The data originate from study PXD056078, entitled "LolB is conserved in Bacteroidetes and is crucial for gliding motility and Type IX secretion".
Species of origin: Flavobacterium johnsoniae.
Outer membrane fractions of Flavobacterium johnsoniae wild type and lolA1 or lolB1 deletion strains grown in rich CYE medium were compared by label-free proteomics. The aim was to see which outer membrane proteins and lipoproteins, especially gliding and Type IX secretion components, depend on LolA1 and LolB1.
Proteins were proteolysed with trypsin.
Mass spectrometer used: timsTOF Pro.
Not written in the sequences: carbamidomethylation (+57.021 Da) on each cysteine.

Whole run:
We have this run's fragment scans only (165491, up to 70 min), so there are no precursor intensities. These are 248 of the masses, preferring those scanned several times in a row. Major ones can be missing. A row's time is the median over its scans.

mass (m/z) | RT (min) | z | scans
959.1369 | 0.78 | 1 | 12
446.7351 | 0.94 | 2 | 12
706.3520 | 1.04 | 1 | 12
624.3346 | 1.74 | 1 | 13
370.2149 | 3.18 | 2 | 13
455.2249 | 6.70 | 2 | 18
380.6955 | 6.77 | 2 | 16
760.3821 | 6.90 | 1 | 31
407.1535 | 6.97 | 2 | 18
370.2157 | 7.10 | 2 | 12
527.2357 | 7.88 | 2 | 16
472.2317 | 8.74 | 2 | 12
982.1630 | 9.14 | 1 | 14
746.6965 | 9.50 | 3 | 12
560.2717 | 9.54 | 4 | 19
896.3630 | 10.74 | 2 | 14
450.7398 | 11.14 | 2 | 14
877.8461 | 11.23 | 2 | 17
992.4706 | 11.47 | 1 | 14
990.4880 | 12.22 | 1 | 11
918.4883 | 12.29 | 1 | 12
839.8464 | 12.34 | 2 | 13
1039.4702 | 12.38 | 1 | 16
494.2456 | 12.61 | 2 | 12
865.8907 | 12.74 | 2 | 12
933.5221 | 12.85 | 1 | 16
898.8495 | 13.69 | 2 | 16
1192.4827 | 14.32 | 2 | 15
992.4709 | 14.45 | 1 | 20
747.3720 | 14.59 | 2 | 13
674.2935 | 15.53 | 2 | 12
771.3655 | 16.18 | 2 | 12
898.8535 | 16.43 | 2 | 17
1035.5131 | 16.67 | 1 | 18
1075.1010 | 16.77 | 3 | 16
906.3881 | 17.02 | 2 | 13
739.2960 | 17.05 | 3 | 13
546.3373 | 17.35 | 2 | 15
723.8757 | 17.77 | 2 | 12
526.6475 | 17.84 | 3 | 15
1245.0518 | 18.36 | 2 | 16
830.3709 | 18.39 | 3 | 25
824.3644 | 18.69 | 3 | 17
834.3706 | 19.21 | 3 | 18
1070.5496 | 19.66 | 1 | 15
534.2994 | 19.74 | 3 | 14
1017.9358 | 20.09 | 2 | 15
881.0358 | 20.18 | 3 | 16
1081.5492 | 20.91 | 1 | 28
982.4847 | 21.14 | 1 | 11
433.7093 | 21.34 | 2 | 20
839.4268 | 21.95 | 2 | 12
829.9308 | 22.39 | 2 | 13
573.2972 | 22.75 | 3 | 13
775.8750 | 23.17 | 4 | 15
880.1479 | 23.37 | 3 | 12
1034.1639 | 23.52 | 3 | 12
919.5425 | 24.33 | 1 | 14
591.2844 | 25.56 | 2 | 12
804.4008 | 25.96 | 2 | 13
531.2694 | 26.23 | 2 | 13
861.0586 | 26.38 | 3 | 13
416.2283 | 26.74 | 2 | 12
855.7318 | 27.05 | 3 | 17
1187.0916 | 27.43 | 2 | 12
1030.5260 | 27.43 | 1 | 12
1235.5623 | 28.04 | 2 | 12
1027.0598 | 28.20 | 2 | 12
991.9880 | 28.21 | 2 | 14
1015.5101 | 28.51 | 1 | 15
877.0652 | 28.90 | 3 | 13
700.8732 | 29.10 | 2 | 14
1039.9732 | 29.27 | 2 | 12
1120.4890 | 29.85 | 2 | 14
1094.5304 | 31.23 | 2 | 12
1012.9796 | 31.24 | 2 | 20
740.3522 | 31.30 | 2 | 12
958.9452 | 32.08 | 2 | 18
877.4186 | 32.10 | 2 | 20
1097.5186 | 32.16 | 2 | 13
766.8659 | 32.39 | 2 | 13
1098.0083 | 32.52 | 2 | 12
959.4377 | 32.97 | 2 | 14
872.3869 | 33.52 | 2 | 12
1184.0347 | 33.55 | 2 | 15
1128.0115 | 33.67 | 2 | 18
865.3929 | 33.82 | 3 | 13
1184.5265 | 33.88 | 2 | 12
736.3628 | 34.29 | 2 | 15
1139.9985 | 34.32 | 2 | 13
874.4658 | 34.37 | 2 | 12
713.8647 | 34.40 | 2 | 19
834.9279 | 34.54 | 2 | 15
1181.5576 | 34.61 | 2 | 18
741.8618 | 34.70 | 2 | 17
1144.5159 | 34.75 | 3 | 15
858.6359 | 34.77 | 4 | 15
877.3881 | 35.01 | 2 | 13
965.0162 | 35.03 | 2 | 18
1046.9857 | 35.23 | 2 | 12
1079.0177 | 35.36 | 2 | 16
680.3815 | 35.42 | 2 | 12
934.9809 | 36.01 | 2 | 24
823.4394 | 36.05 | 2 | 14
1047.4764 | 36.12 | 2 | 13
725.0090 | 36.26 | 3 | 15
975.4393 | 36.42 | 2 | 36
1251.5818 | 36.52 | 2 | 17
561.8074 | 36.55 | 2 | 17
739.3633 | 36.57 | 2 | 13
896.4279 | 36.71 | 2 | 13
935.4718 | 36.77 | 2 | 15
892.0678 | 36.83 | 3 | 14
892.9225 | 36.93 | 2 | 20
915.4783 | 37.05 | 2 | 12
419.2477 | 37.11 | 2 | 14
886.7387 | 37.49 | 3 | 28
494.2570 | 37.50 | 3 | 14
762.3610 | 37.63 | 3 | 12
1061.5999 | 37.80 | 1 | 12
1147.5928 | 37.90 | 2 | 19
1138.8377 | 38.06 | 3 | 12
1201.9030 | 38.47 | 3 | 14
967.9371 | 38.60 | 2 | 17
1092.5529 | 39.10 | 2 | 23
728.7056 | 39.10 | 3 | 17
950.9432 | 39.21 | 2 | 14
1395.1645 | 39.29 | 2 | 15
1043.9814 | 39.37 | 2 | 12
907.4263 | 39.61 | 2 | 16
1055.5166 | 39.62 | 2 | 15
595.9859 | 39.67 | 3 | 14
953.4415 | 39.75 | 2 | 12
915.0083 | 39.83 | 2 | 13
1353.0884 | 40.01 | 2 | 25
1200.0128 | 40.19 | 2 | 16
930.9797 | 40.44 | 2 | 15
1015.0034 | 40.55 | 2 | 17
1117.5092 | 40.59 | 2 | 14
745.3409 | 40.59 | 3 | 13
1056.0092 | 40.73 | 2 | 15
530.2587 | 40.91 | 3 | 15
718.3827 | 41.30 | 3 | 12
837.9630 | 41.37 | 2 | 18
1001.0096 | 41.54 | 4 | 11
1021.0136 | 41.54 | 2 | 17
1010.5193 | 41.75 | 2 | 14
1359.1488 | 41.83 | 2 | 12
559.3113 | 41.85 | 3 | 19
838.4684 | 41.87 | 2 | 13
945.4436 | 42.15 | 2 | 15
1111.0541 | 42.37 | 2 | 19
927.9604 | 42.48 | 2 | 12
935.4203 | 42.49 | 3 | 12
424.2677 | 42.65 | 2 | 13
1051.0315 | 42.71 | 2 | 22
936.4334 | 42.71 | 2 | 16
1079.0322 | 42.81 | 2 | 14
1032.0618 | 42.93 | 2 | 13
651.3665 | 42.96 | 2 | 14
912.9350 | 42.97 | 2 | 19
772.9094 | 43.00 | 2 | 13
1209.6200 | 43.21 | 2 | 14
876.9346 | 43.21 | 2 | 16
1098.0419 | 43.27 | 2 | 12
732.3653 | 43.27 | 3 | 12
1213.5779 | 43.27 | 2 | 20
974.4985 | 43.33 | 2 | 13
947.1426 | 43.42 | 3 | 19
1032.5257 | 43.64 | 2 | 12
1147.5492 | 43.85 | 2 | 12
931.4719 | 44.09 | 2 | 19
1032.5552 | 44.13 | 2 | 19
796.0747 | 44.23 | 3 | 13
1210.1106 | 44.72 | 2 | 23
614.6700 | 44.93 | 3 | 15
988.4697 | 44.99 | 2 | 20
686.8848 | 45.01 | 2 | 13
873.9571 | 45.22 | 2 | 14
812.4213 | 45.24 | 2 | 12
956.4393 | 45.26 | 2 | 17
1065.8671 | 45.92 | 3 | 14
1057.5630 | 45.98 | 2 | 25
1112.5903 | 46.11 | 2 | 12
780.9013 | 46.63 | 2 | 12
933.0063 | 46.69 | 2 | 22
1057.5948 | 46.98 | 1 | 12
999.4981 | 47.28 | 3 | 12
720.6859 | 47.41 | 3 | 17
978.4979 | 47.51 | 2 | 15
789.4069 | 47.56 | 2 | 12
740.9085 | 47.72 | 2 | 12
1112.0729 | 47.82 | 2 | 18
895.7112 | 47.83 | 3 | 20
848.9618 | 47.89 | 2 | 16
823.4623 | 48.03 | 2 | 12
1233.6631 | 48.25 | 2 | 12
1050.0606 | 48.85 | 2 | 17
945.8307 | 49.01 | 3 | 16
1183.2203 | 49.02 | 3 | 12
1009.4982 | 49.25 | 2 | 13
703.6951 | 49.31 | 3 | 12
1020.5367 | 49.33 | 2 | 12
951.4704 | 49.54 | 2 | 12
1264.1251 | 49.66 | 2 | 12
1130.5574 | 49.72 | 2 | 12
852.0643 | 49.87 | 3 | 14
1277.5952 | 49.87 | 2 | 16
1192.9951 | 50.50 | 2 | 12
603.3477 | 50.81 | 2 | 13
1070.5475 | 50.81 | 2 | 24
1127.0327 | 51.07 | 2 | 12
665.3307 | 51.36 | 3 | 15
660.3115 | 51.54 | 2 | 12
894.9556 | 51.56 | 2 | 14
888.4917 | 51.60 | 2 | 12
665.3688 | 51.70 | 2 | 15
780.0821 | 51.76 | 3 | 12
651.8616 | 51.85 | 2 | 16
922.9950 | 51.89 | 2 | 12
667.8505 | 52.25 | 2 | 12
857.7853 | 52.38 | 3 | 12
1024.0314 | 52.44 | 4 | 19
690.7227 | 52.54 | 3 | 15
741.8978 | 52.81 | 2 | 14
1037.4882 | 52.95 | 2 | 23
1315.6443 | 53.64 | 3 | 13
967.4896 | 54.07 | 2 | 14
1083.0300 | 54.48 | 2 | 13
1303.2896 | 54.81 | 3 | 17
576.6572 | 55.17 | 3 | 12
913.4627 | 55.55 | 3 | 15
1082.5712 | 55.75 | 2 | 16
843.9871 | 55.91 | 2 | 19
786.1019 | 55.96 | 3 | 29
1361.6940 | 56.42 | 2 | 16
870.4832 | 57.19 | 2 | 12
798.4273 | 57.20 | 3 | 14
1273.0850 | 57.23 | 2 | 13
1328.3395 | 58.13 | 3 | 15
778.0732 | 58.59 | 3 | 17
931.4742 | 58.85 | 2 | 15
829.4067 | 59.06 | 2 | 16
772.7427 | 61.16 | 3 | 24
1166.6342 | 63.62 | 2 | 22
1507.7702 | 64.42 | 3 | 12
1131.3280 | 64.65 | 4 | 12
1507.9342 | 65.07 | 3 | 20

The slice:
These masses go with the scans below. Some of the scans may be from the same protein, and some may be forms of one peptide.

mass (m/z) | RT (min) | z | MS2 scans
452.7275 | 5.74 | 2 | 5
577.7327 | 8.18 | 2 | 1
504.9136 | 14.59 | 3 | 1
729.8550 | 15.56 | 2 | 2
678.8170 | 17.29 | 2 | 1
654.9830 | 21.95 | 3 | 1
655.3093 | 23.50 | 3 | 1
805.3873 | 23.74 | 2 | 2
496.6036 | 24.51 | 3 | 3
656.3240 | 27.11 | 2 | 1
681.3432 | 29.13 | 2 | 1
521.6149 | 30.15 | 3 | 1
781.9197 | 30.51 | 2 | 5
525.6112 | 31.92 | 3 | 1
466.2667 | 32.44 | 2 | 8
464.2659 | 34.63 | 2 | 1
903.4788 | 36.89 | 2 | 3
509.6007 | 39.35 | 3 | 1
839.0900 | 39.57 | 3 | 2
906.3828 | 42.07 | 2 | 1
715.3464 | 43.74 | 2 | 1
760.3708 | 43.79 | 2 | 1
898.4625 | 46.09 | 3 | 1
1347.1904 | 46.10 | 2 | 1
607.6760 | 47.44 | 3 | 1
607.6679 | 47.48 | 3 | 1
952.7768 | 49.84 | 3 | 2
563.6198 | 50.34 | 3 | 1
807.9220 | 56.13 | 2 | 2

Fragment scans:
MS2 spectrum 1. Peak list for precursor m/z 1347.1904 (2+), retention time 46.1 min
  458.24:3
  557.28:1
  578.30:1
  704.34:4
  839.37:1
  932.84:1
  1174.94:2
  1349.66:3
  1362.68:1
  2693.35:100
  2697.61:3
Putative IDs:
  TIQDVGLGYITLGQQSTTLSGGEAQR (tentative, 60%)
From: UvrABC system protein A (Fjoh_4509, A5FBB4), if the peptide is right
Matched peaks:
- b(5), 557.28
- y(7), 704.34
- y(13), 1362.68

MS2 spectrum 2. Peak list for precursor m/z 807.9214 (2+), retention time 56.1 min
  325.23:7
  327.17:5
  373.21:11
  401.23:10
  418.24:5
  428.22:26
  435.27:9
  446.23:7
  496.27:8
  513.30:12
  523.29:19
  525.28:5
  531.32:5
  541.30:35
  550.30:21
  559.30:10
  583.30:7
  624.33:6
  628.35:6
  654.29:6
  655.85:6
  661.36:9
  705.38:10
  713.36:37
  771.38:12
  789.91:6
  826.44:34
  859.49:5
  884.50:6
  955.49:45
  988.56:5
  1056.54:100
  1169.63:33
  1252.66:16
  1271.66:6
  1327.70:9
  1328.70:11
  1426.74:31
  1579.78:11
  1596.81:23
Putative IDs:
  STVGTITEIYDFLR (confident, 99%)
From: UvrABC system protein A (Fjoh_4509, A5FBB4)
Matched peaks:
- b(4)-H2O, 327.17
- internal GTIT, 373.21
- y(3)-NH3, 418.24
- b(5)-H2O, 428.22
- y(3), 435.27
- b(5), 446.23
- b(6)-H2O, 541.30
- y(4), 550.30
- b(6), 559.30
- y(12)-NH3++, 705.38
- y(5), 713.36
- b(8)-H2O, 771.38
- y(6), 826.44
- y(7), 955.49
- y(8), 1056.54
- y(9), 1169.63
- y(10)-H2O, 1252.66
- y(11), 1327.70
- y(11) 13C, 1328.70
- y(12), 1426.74

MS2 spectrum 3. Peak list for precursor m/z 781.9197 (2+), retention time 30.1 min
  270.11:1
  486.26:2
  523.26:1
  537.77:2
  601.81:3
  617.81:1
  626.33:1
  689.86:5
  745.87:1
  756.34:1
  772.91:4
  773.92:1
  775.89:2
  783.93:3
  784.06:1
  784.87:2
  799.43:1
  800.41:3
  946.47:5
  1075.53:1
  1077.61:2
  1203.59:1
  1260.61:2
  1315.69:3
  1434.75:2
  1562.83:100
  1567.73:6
Putative IDs:
  KGHYAELFQQITK (fairly confident, 90%)
From: UvrABC system protein A (Fjoh_4509, A5FBB4)
Matched peaks:
- b(4), 486.26
- b(9)++, 537.77
- b(10)++, 601.81
- precursor-H2O++, 772.91
- b(7), 799.43
- b(8), 946.47
- y(9), 1077.61
- b(11), 1315.69
- y(12), 1434.75

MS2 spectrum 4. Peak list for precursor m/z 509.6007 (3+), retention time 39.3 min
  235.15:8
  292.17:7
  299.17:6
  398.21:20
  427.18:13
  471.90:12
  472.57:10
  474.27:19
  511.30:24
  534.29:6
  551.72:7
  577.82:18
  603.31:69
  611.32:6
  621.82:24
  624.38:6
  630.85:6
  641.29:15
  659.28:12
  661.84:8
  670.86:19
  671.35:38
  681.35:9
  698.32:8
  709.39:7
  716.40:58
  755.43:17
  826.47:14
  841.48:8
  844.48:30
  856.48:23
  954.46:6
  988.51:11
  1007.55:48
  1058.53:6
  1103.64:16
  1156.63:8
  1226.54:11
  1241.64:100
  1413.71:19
Putative IDs:
  IPEEAMTMILHGGK (fairly confident, 90%)
  DAVSFYKIEGELR (doubtful, 5%)
Different peptides fit this precursor.
From: UvrABC system protein A (Fjoh_4509, A5FBB4)
Matched peaks, assuming the first:
- y(4), 398.21
- y(13)+++, 471.90
- y(5), 511.30
- y(6), 624.38
- y(7), 755.43
- y(8), 856.48
- y(10), 1058.53
- y(13), 1413.71

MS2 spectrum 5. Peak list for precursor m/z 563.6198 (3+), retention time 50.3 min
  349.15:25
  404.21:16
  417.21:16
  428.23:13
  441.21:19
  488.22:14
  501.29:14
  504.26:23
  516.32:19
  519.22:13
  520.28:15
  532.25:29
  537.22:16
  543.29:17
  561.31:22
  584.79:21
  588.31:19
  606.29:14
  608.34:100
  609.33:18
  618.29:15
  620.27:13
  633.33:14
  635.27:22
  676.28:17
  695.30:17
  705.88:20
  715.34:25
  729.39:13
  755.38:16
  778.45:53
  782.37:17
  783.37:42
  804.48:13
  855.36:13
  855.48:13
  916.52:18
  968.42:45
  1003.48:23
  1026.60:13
Putative IDs:
  DYKIDFEGISNFIK (confident, 99%)
From: UvrABC system protein A (Fjoh_4509, A5FBB4)
Matched peaks:
- internal SNF, 349.15
- b(4), 520.28
- b(10)++, 584.79
- y(5), 608.34
- b(5)-NH3, 618.29
- y(11)-NH3++, 633.33
- y(12)++, 705.88
- b(12)++, 715.34
- y(7), 778.45
- b(6), 782.37

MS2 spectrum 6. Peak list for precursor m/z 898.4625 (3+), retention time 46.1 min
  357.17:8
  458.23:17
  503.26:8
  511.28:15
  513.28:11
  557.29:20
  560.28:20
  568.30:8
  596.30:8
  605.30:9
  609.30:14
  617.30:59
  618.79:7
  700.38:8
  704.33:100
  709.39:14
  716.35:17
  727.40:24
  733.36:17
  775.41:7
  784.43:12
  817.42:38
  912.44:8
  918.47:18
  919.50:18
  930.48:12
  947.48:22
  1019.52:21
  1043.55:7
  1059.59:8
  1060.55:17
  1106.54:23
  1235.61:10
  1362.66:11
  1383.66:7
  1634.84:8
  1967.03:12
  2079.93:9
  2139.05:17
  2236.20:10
Putative IDs:
  TIQDVGLGYITLGQQSTTLSGGEAQR (confident, 99%)
From: UvrABC system protein A (Fjoh_4509, A5FBB4)
Matched peaks:
- b(4), 458.23
- y(4), 503.26
- b(5), 557.29
- y(5), 560.28
- b(6)-H2O, 596.30
- y(6), 617.30
- y(7), 704.33
- b(7)-H2O, 709.39
- b(7), 727.40
- b(8), 784.43
- y(8), 817.42
- y(9), 918.47
- b(9), 947.48
- y(10), 1019.52
- b(10)-NH3, 1043.55
- b(10), 1060.55
- y(11), 1106.54
- y(13), 1362.66

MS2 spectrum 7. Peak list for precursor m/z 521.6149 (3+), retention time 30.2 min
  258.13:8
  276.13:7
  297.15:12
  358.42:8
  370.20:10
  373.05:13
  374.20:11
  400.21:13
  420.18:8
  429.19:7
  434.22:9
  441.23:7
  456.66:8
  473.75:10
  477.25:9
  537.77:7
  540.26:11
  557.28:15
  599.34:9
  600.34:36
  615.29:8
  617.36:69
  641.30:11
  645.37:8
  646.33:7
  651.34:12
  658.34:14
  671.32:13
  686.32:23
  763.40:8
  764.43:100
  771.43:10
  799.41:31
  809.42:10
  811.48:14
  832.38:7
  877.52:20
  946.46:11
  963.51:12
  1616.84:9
Putative IDs:
  KGHYAELFQQITK (confident, 99%)
From: UvrABC system protein A (Fjoh_4509, A5FBB4)
Matched peaks:
- internal FQ, 276.13
- y(6)-NH3++, 374.20
- b(7)++, 400.21
- internal GHYA, 429.19
- b(8)++, 473.75
- b(9)++, 537.77
- b(5)-NH3, 540.26
- b(5), 557.28
- y(5)-NH3, 600.34
- y(5), 617.36
- b(11)++, 658.34
- b(6), 686.32
- y(6), 764.43
- b(7), 799.41
- y(7), 877.52

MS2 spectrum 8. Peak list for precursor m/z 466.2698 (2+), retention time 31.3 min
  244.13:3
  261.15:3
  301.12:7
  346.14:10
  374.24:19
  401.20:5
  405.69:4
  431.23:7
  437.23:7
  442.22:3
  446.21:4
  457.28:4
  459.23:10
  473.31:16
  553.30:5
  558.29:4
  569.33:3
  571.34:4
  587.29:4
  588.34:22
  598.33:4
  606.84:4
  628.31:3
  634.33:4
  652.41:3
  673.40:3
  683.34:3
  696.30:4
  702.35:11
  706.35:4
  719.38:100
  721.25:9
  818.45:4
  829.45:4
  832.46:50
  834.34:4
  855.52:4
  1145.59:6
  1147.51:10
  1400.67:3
Putative IDs:
  VLMDVINK (confident, 99%)
From: UvrABC system protein A (Fjoh_4509, A5FBB4)
Matched peaks:
- y(2)-NH3, 244.13
- internal MDV, 346.14
- y(3), 374.24
- a(4), 431.23
- b(4), 459.23
- y(4), 473.31
- b(5), 558.29
- y(5), 588.34
- y(6)-NH3, 702.35
- y(6), 719.38
- y(7), 832.46

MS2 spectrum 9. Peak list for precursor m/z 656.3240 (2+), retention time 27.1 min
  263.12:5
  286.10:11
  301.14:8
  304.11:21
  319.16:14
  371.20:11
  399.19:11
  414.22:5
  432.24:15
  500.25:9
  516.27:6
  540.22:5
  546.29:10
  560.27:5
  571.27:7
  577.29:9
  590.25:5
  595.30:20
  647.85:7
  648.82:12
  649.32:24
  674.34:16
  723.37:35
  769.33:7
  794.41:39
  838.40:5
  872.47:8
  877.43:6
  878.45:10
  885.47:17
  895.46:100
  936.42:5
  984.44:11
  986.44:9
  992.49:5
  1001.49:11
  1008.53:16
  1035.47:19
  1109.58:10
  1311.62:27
Putative IDs:
  SDTITAQYLN[Deamidated]GK (fairly confident, 95%)
From: UvrABC system protein A (Fjoh_4509, A5FBB4)
Matched peaks:
- b(3)-H2O, 286.10
- b(3), 304.11
- y(3), 319.16
- b(4)-H2O, 399.19
- y(4), 432.24
- y(10)-H2O++, 546.29
- b(6)-H2O, 571.27
- y(5), 595.30
- y(6), 723.37
- y(7), 794.41
- y(8)-H2O, 877.43
- y(8), 895.46
- y(9), 1008.53
- y(10), 1109.58

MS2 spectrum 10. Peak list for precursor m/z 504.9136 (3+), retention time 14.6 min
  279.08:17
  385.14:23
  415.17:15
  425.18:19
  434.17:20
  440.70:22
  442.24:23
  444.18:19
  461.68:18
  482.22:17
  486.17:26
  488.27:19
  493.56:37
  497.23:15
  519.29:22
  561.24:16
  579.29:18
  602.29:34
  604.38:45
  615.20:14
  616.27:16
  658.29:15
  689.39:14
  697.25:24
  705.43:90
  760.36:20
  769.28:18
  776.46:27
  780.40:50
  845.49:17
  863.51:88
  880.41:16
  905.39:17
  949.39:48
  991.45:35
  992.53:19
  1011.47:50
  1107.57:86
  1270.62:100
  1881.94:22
Putative IDs:
  NQYDESATTSIKR (confident, 99%)
From: UvrABC system protein A (Fjoh_4509, A5FBB4)
Matched peaks:
- y(5), 604.38
- y(6), 705.43
- y(7), 776.46
- y(8)-H2O, 845.49
- y(8), 863.51
- y(9), 992.53
- y(10), 1107.57
- y(11), 1270.62

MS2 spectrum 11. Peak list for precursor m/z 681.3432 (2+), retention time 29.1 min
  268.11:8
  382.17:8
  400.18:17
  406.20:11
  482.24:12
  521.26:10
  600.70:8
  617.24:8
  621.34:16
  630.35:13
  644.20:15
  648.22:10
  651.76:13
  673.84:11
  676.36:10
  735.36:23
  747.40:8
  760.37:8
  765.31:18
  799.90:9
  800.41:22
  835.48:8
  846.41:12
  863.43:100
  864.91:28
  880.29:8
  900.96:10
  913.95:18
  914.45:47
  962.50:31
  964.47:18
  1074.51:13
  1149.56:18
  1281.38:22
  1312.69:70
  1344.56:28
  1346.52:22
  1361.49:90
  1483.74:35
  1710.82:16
Putative IDs:
  VNGEVQDLTAGMK (fairly confident, 90%)
From: UvrABC system protein A (Fjoh_4509, A5FBB4)
Matched peaks:
- b(4)-H2O, 382.17
- b(4), 400.18
- y(7), 735.36
- y(8)-NH3, 846.41
- y(8), 863.43
- y(9), 962.50
- y(10)-NH3, 1074.51

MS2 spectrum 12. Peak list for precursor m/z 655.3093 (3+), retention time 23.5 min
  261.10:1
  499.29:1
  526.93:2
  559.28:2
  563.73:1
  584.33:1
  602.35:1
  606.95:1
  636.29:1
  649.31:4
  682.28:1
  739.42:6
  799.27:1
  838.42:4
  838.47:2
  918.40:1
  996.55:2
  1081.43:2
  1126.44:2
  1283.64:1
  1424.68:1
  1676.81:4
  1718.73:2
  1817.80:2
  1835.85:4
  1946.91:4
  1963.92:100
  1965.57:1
Putative IDs:
  GACPHCN[Deamidated]GLGTVHEINVK (leaning, 80%)
From: UvrABC system protein A (Fjoh_4509, A5FBB4), if the peptide is right
Matched peaks:
- a(3), 261.10
- b(11)++, 563.73
- y(5)-H2O, 584.33
- y(5), 602.35
- precursor-H2O+++, 649.31
- y(6), 739.42
- y(15)++, 838.42
- y(7), 838.47
- y(9), 996.55
- b(11), 1126.44
- y(13)-NH3, 1424.68
- b(16), 1718.73
- b(17), 1817.80
- y(16), 1835.85
- precursor, 1963.92

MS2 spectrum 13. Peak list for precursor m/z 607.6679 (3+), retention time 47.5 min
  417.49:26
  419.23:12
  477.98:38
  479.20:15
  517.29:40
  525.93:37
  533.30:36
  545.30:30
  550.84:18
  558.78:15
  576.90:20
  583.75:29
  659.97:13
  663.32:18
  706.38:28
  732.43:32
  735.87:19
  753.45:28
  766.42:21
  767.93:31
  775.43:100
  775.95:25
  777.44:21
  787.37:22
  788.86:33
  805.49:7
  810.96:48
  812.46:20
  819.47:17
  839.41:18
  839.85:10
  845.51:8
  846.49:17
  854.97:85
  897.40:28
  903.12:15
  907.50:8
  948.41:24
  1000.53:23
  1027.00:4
Putative IDs:
  ISAPEDHLIISILNTGK (fairly confident, 90%)
From: histidine kinase (SAMN05444388_1215, A0A1M5VXE4)
Matched peaks:
- y(4), 419.23
- y(14)+++, 517.29
- b(10)++, 545.30
- y(7), 732.43
- y(14)-H2O++, 766.42
- y(14)++, 775.43
- y(15)++, 810.96
- y(8), 845.51

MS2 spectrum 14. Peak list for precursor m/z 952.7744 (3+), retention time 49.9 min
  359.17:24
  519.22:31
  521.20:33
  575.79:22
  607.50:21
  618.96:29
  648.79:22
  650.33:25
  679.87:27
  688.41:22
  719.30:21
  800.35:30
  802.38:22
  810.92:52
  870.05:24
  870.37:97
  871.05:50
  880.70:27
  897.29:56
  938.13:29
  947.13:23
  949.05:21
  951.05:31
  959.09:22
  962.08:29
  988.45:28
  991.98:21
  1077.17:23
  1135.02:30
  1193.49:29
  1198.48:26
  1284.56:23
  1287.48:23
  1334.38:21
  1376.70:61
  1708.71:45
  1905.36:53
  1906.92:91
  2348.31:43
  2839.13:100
Putative IDs:
  NLMCPTTGISYQNPEPNLFSFNSPK (tentative, 60%)
From: UvrABC system protein A (Fjoh_4509, A5FBB4), if the peptide is right
Matched peaks:
- b(3), 359.17
- y(10)++, 575.79
- b(7)-H2O, 800.35
- b(9), 988.45
- y(12), 1376.70

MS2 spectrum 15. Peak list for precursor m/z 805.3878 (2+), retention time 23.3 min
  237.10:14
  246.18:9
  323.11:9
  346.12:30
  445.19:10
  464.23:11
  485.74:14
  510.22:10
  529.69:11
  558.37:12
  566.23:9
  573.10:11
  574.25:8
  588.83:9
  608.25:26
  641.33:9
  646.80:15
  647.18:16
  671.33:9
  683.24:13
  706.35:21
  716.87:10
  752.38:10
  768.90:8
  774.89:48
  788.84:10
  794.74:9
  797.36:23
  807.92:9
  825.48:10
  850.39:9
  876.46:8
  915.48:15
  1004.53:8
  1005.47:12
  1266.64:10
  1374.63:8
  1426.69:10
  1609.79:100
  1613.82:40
Putative IDs:
  NACVYSDNQQALVK (fairly confident, 90%)
From: histidine kinase (SAMN05444388_1215, A0A1M5VXE4)
Matched peaks:
- y(2), 246.18
- b(3), 346.12
- b(4), 445.19
- y(5), 558.37
- b(5), 608.25
- y(8), 915.48

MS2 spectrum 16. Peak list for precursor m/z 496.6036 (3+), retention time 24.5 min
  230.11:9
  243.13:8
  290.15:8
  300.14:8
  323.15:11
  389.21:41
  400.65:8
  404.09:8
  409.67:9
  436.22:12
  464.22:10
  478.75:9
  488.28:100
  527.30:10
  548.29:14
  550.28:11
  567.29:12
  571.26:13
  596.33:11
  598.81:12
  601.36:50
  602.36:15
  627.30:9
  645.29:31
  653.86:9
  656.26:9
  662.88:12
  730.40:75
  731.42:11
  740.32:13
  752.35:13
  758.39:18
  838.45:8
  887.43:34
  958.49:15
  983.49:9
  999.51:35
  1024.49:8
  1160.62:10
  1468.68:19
Putative IDs:
  YKTHDIEIVVDR (confident, 99%)
From: UvrABC system protein A (Fjoh_4509, A5FBB4)
Matched peaks:
- internal IE, 243.13
- y(2), 290.15
- b(5)++, 323.15
- y(3), 389.21
- y(4), 488.28
- y(9)++, 548.29
- y(10)++, 598.81
- y(5), 601.36
- b(5)-H2O, 627.30
- b(5), 645.29
- y(11)-H2O++, 653.86
- y(6), 730.40
- b(6), 758.39
- b(7), 887.43
- b(8)-NH3, 983.49

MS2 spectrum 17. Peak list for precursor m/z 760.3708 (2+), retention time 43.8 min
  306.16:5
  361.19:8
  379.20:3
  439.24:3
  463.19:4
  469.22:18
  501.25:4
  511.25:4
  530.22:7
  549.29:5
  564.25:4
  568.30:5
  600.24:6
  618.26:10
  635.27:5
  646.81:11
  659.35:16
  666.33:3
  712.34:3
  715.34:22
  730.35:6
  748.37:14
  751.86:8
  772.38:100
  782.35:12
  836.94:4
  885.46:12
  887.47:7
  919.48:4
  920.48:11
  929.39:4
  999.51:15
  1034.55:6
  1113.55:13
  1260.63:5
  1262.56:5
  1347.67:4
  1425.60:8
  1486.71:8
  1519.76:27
Putative IDs:
  ATSFNNIGFVYMR (confident, 99%)
From: histidine kinase (Fjoh_0793, A5FLT9)
Matched peaks:
- y(2), 306.16
- internal SFNN, 463.19
- y(3), 469.22
- y(4), 568.30
- b(6)-NH3, 618.26
- b(6), 635.27
- b(7)-H2O, 730.35
- b(7), 748.37
- precursor-NH3++, 751.86
- y(6), 772.38
- y(7), 885.46
- y(8), 999.51
- y(9), 1113.55
- y(10), 1260.63
- y(11), 1347.67

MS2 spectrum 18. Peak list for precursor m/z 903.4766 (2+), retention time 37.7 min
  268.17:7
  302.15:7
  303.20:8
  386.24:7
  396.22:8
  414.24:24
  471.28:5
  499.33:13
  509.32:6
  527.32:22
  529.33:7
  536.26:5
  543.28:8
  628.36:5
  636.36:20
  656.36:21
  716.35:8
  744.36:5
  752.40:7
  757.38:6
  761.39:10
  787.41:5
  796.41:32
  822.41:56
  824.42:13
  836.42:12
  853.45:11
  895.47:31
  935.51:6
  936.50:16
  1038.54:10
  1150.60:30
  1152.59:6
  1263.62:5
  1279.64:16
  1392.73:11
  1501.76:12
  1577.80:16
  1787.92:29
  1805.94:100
Putative IDs:
  ITAQIENTIADSTTSLK (fairly confident, 90%)
From: histidine kinase (SAMN05444388_1215, A0A1M5VXE4)
Matched peaks:
- b(3)-H2O, 268.17
- a(4), 386.24
- b(4)-H2O, 396.22
- b(4), 414.24
- a(5), 499.33
- b(5)-H2O, 509.32
- b(5), 527.32
- y(6), 636.36
- b(6), 656.36
- b(7)-H2O, 752.40
- y(15)-H2O++, 787.41
- y(15)++, 796.41
- y(8), 822.41
- b(8)-H2O, 853.45
- y(9), 935.51
- b(10)-NH3, 1038.54
- y(11), 1150.60
- b(11)-H2O, 1152.59
- y(12), 1279.64
- y(13), 1392.73
- precursor, 1805.94

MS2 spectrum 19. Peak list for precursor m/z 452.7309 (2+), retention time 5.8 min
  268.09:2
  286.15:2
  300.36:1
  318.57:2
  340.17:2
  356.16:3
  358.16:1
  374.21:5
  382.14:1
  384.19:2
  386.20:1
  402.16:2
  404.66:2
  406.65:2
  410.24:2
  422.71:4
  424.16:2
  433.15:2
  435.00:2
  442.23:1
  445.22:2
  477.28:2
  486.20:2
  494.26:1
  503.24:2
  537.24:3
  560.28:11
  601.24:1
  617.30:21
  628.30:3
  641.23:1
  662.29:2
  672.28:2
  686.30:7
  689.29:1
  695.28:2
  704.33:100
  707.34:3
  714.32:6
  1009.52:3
Putative IDs:
  SLSGGEAQR (confident, 99%)
From: UvrABC system protein A (Fjoh_4509, A5FBB4)
Matched peaks:
- y(2)-NH3, 286.15
- y(3), 374.21
- b(5)-H2O, 384.19
- y(5), 560.28
- y(6), 617.30
- y(7), 704.33

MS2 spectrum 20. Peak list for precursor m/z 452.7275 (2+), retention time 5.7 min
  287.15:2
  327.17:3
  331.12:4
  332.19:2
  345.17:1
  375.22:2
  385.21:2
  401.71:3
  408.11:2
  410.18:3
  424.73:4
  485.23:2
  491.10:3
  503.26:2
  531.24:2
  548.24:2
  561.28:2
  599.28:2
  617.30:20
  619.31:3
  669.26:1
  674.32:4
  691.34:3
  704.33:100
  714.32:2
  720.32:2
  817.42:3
Putative IDs:
  SLSGGEAQR (confident, 99%)
From: UvrABC system protein A (Fjoh_4509, A5FBB4)
Matched peaks:
- b(4)-H2O, 327.17
- internal SGGE, 331.12
- b(4), 345.17
- y(4), 503.26
- b(6), 531.24
- y(6)-H2O, 599.28
- y(6), 617.30
- y(7), 704.33
- y(8), 817.42

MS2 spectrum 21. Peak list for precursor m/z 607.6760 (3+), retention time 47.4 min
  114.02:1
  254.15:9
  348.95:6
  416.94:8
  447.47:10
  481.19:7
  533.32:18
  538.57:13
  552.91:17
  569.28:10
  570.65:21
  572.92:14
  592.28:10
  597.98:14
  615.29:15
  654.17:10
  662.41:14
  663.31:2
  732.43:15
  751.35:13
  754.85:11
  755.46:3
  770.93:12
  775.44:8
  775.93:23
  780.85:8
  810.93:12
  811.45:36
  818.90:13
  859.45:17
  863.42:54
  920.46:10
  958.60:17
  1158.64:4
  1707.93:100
Putative IDs:
  ISAPEDHLIISILNTGK (fairly confident, 90%)
From: histidine kinase (SAMN05444388_1215, A0A1M5VXE4)
Matched peaks:
- b(3)-H2O, 254.15
- internal PEDHL, 592.28
- y(7), 732.43
- y(14)++, 775.44
- b(8), 863.42
- y(9), 958.60
- b(11)-H2O, 1158.64
- y(16), 1707.93

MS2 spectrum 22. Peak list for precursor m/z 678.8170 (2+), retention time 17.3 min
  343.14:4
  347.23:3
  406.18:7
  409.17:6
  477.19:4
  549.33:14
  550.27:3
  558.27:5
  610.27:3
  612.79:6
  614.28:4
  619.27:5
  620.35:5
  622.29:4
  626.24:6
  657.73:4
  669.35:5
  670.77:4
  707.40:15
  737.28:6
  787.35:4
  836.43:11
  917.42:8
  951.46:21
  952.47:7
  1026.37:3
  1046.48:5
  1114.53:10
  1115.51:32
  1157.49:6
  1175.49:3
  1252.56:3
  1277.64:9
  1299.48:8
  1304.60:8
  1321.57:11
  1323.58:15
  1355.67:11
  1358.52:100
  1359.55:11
Compared with scan 10, the neutral mass is about 156.10 Da lighter. Moved by the same mass: that scan's y(6) to 549.33 (y(5) here), y(7) to 620.35 (y(6) here), y(8) to 707.40 (y(7) here), y(9) to 836.43 (y(8) here), y(10) to 951.46 (y(9) here).
Putative IDs:
  NQYDESATTSIK (confident, 99%)
From: UvrABC system protein A (Fjoh_4509, A5FBB4)
Matched peaks:
- y(3), 347.23
- b(3), 406.18
- y(5), 549.33
- y(11)-H2O++, 612.79
- y(6), 620.35
- y(7), 707.40
- b(6), 737.28
- y(8), 836.43
- y(9), 951.46
- y(10), 1114.53

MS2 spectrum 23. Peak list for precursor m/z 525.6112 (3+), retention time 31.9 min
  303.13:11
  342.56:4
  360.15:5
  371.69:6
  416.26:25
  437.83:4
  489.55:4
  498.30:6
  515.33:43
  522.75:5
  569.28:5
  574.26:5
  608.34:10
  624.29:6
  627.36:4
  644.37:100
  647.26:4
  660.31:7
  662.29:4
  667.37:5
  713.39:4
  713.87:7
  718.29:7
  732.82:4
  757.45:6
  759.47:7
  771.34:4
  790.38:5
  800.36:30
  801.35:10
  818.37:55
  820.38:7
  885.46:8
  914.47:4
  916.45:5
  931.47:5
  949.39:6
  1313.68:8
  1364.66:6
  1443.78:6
Putative IDs:
  MLDKDNTIEVLGAR (fairly confident, 90%)
From: UvrABC system protein A (Fjoh_4509, A5FBB4)
Matched peaks:
- b(3), 360.15
- y(4), 416.26
- y(5)-NH3, 498.30
- y(5), 515.33
- y(11)++, 608.34
- y(6)-NH3, 627.36
- y(6), 644.37
- y(13)-H2O++, 713.39
- y(13)-NH3++, 713.87
- y(7), 757.45
- a(7), 790.38
- b(7)-H2O, 800.36
- b(7)-NH3, 801.35
- b(7), 818.37
- y(12)-NH3, 1313.68
- y(13), 1443.78

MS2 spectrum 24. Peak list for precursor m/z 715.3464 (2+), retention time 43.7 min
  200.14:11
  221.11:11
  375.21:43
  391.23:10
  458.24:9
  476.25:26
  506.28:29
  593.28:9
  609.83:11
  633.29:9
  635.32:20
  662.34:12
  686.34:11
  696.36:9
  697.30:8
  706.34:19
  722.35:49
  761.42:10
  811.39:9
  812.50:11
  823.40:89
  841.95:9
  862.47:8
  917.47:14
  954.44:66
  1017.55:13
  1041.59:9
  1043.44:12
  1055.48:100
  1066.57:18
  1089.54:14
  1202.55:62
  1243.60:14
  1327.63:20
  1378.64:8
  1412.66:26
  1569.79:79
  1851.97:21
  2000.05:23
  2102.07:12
Putative IDs:
  NLFTMTSESMIR (confident, 99%)
From: UvrABC system protein A (Fjoh_4509, A5FBB4)
Matched peaks:
- a(2), 200.14
- b(3), 375.21
- b(4)-H2O, 458.24
- b(4), 476.25
- y(4), 506.28
- y(10)-NH3++, 593.28
- y(5), 635.32
- precursor-H2O++, 706.34
- y(6), 722.35
- y(7), 823.40
- y(8), 954.44
- y(9), 1055.48
- y(10), 1202.55

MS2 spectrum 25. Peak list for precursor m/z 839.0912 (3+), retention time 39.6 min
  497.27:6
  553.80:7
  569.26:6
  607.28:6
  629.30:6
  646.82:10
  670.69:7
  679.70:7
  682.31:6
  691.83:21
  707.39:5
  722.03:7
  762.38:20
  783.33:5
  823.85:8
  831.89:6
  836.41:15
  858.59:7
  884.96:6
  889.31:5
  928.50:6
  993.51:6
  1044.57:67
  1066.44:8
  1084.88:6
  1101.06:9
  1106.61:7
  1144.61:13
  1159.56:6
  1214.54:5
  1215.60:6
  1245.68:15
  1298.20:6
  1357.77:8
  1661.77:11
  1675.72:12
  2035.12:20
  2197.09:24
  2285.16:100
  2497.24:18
Putative IDs:
  MVSYSDEQIKDLIIQDYNGKR (tentative, 60%)
From: UvrABC system protein A (Fjoh_4509, A5FBB4), if the peptide is right
Matched peaks:
- y(8)++, 497.27
- y(9)++, 553.80
- y(8), 993.51
- y(9), 1106.61
- y(19), 2285.16

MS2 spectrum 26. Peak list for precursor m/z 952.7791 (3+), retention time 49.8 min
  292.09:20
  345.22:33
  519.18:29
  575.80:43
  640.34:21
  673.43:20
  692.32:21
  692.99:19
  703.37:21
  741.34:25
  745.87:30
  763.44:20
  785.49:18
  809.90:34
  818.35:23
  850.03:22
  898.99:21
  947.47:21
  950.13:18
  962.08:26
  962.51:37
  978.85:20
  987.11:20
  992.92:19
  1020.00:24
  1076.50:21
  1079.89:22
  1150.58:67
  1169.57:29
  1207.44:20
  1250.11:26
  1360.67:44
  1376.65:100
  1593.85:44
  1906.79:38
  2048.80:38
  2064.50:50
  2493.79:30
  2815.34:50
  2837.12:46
Putative IDs:
  NLMCPTTGISYQNPEPNLFSFNSPK (tentative, 60%)
From: UvrABC system protein A (Fjoh_4509, A5FBB4), if the peptide is right
Matched peaks:
- y(10)++, 575.80
- y(13)++, 745.87
- y(14)++, 809.90
- b(7), 818.35
- y(18)++, 1020.00
- y(10), 1150.58
- y(21)++, 1169.57

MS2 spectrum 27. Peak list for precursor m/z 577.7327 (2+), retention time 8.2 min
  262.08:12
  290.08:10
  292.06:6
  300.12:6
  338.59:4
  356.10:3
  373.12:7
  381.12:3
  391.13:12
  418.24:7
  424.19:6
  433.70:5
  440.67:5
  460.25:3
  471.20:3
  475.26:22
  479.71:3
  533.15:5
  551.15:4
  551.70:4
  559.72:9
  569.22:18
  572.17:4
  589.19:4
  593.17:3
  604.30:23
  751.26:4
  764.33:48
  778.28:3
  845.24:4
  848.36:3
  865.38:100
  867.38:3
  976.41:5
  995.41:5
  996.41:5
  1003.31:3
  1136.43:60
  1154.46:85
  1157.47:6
Putative IDs:
  CETCEGSGVR (confident, 99%)
From: UvrABC system protein A (Fjoh_4509, A5FBB4)
Matched peaks:
- a(2), 262.08
- b(2), 290.08
- b(3)-H2O, 373.12
- b(3), 391.13
- y(4), 418.24
- y(8)-H2O++, 424.19
- y(5), 475.26
- b(4)-H2O, 533.15
- precursor-NH3++, 569.22
- y(6), 604.30
- y(7), 764.33
- y(8)-NH3, 848.36
- y(8), 865.38
- y(9)-H2O, 976.41
- precursor, 1154.46

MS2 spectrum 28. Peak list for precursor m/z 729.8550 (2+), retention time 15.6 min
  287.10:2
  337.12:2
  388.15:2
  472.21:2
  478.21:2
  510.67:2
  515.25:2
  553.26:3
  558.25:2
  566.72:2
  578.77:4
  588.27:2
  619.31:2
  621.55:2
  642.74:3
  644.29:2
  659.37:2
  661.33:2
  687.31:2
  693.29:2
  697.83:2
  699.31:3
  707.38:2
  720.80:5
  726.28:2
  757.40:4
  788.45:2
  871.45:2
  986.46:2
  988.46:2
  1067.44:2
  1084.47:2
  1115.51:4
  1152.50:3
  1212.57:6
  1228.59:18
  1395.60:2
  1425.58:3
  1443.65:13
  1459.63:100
Putative IDs:
  MVIEDNPDNQKR (fairly confident, 90%)
From: UvrABC system protein A (Fjoh_4509, A5FBB4)
Matched peaks:
- y(9)++, 558.25
- b(5), 588.27
- y(6), 757.40
- y(7), 871.45
- y(8), 986.46
- y(9), 1115.51
- y(10), 1228.59

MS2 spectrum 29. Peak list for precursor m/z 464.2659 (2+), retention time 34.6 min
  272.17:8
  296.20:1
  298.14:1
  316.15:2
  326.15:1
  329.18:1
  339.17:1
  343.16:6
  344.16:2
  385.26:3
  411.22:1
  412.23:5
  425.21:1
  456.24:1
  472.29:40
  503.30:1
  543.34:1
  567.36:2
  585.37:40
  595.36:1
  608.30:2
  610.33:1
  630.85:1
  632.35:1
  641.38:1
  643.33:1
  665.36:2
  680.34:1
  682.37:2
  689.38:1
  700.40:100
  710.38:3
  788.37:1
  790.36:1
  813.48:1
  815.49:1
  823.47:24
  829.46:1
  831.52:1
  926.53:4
Putative IDs:
  NIDISIPR (confident, 99%)
From: UvrABC system protein A (Fjoh_4509, A5FBB4)
Matched peaks:
- y(2), 272.17
- b(3), 343.16
- y(3), 385.26
- b(4), 456.24
- y(4), 472.29
- y(5)-H2O, 567.36
- y(5), 585.37
- y(6), 700.40
- y(7), 813.48

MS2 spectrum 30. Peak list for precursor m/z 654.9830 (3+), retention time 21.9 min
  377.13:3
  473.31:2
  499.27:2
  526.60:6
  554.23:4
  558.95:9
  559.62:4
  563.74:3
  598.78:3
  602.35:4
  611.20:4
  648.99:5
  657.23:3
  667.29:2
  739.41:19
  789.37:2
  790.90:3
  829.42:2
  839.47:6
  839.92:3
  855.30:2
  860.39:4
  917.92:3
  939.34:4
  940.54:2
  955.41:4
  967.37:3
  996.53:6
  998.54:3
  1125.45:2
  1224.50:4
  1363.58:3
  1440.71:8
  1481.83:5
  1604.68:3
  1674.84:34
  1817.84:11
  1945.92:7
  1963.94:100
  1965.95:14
Putative IDs:
  GACPHCNGLGTVHEINVK (fairly confident, 90%)
From: UvrABC system protein A (Fjoh_4509, A5FBB4)
Matched peaks:
- y(4), 473.31
- b(11)-H2O++, 554.23
- y(5), 602.35
- y(6), 739.41
- y(15)-NH3++, 829.42
- y(16)++, 917.92
- b(9), 967.37
- b(11), 1125.45
- y(13), 1440.71
- y(15), 1674.84
- y(16)-NH3, 1817.84

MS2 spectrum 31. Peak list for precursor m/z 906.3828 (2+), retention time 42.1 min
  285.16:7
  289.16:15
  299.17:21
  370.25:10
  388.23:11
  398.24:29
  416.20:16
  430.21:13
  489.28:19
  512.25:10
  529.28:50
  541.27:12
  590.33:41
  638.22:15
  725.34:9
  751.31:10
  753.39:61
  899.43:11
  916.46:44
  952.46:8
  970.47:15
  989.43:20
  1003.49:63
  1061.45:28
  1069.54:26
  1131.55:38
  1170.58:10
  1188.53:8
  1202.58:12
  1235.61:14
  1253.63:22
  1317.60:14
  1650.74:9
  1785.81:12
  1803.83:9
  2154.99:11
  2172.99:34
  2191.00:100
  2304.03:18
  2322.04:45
Putative IDs:
  DFMDEIPCPVCEGSR (tentative, 60%)
From: UvrABC system protein A (Fjoh_4509, A5FBB4), if the peptide is right
Matched peaks:
- y(4)-H2O, 430.21
- b(5), 638.22
- b(6), 751.31
- y(9), 1061.45
Probably mixed in: INAVMPDGTAVTTMDAQSYYTTVGGR, charge 3, m/z 907.10; its peaks: y(3) 289.16, b(3) 299.17, y(4) 388.23, b(4) 398.24, y(5) 489.28, b(5) 529.28, y(6) 590.33, y(7) 753.39, b(9) 899.43, y(8) 916.46, b(10) 970.47, y(9) 1003.49, b(11) 1069.54, y(10) 1131.55, b(12) 1170.58, y(11) 1202.58, y(12) 1317.60, y(15) 1650.74, b(18) 1803.83, y(21) 2191.00, y(22) 2322.04

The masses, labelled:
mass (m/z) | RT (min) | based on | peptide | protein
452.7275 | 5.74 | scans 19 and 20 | SLSGGEAQR | UvrABC system protein A (A5FBB4)
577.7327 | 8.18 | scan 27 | CETCEGSGVR | UvrABC system protein A (A5FBB4)
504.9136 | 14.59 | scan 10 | NQYDESATTSIKR | UvrABC system protein A (A5FBB4)
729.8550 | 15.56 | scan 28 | MVIEDNPDNQKR | UvrABC system protein A (A5FBB4)
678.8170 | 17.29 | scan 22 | NQYDESATTSIK | UvrABC system protein A (A5FBB4)
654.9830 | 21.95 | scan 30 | GACPHCNGLGTVHEINVK | UvrABC system protein A (A5FBB4)
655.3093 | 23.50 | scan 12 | GACPHCN[Deamidated]GLGTVHEINVK (uncertain) | UvrABC system protein A (A5FBB4), if the peptide is right
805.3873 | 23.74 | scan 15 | NACVYSDNQQALVK | histidine kinase (A0A1M5VXE4)
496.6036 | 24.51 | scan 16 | YKTHDIEIVVDR | UvrABC system protein A (A5FBB4)
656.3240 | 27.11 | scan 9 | SDTITAQYLN[Deamidated]GK | UvrABC system protein A (A5FBB4)
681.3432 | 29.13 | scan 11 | VNGEVQDLTAGMK | UvrABC system protein A (A5FBB4)
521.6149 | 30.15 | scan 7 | KGHYAELFQQITK | UvrABC system protein A (A5FBB4)
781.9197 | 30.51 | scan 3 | KGHYAELFQQITK | UvrABC system protein A (A5FBB4)
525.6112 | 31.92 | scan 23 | MLDKDNTIEVLGAR | UvrABC system protein A (A5FBB4)
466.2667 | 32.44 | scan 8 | VLMDVINK | UvrABC system protein A (A5FBB4)
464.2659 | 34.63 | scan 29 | NIDISIPR | UvrABC system protein A (A5FBB4)
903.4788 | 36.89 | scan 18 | ITAQIENTIADSTTSLK | histidine kinase (A0A1M5VXE4)
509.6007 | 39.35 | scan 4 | IPEEAMTMILHGGK | UvrABC system protein A (A5FBB4)
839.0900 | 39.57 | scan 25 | MVSYSDEQIKDLIIQDYNGKR (uncertain) | UvrABC system protein A (A5FBB4), if the peptide is right
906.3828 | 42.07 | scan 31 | DFMDEIPCPVCEGSR (uncertain) | UvrABC system protein A (A5FBB4), if the peptide is right
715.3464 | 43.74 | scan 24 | NLFTMTSESMIR | UvrABC system protein A (A5FBB4)
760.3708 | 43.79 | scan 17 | ATSFNNIGFVYMR | histidine kinase (A5FLT9)
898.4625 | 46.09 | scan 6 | TIQDVGLGYITLGQQSTTLSGGEAQR | UvrABC system protein A (A5FBB4)
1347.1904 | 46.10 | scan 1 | TIQDVGLGYITLGQQSTTLSGGEAQR (uncertain) | UvrABC system protein A (A5FBB4), if the peptide is right
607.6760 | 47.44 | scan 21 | ISAPEDHLIISILNTGK | histidine kinase (A0A1M5VXE4)
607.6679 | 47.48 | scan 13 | ISAPEDHLIISILNTGK | histidine kinase (A0A1M5VXE4)
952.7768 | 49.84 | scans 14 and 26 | NLMCPTTGISYQNPEPNLFSFNSPK (uncertain) | UvrABC system protein A (A5FBB4), if the peptide is right
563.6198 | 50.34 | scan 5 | DYKIDFEGISNFIK | UvrABC system protein A (A5FBB4)
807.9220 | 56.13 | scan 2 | STVGTITEIYDFLR | UvrABC system protein A (A5FBB4)

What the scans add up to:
- Scans 2, 3, 4, 5, 6, 7, 8, 9, 10, 11, 16, 19, 20, 22, 23, 24, 27, 28, 29 and 30: 18 peptides of UvrABC system protein A (Fjoh_4509, A5FBB4). These scans cover residues 1-14, 20-27, 100-113, 163-175, 183-195, 199-222, 279-296, 344-357, 372-398, 491-499, 588-599, 715-726, 742-751, 814-839 and 872-879 of its 943 residues. Scans 1, 12, 14, 25, 26 and 31 may belong here too.
- Scans 13, 15, 18 and 21: 3 peptides of histidine kinase (SAMN05444388_1215, A0A1M5VXE4). These scans cover residues 251-267 and 362-392 of its 453 residues.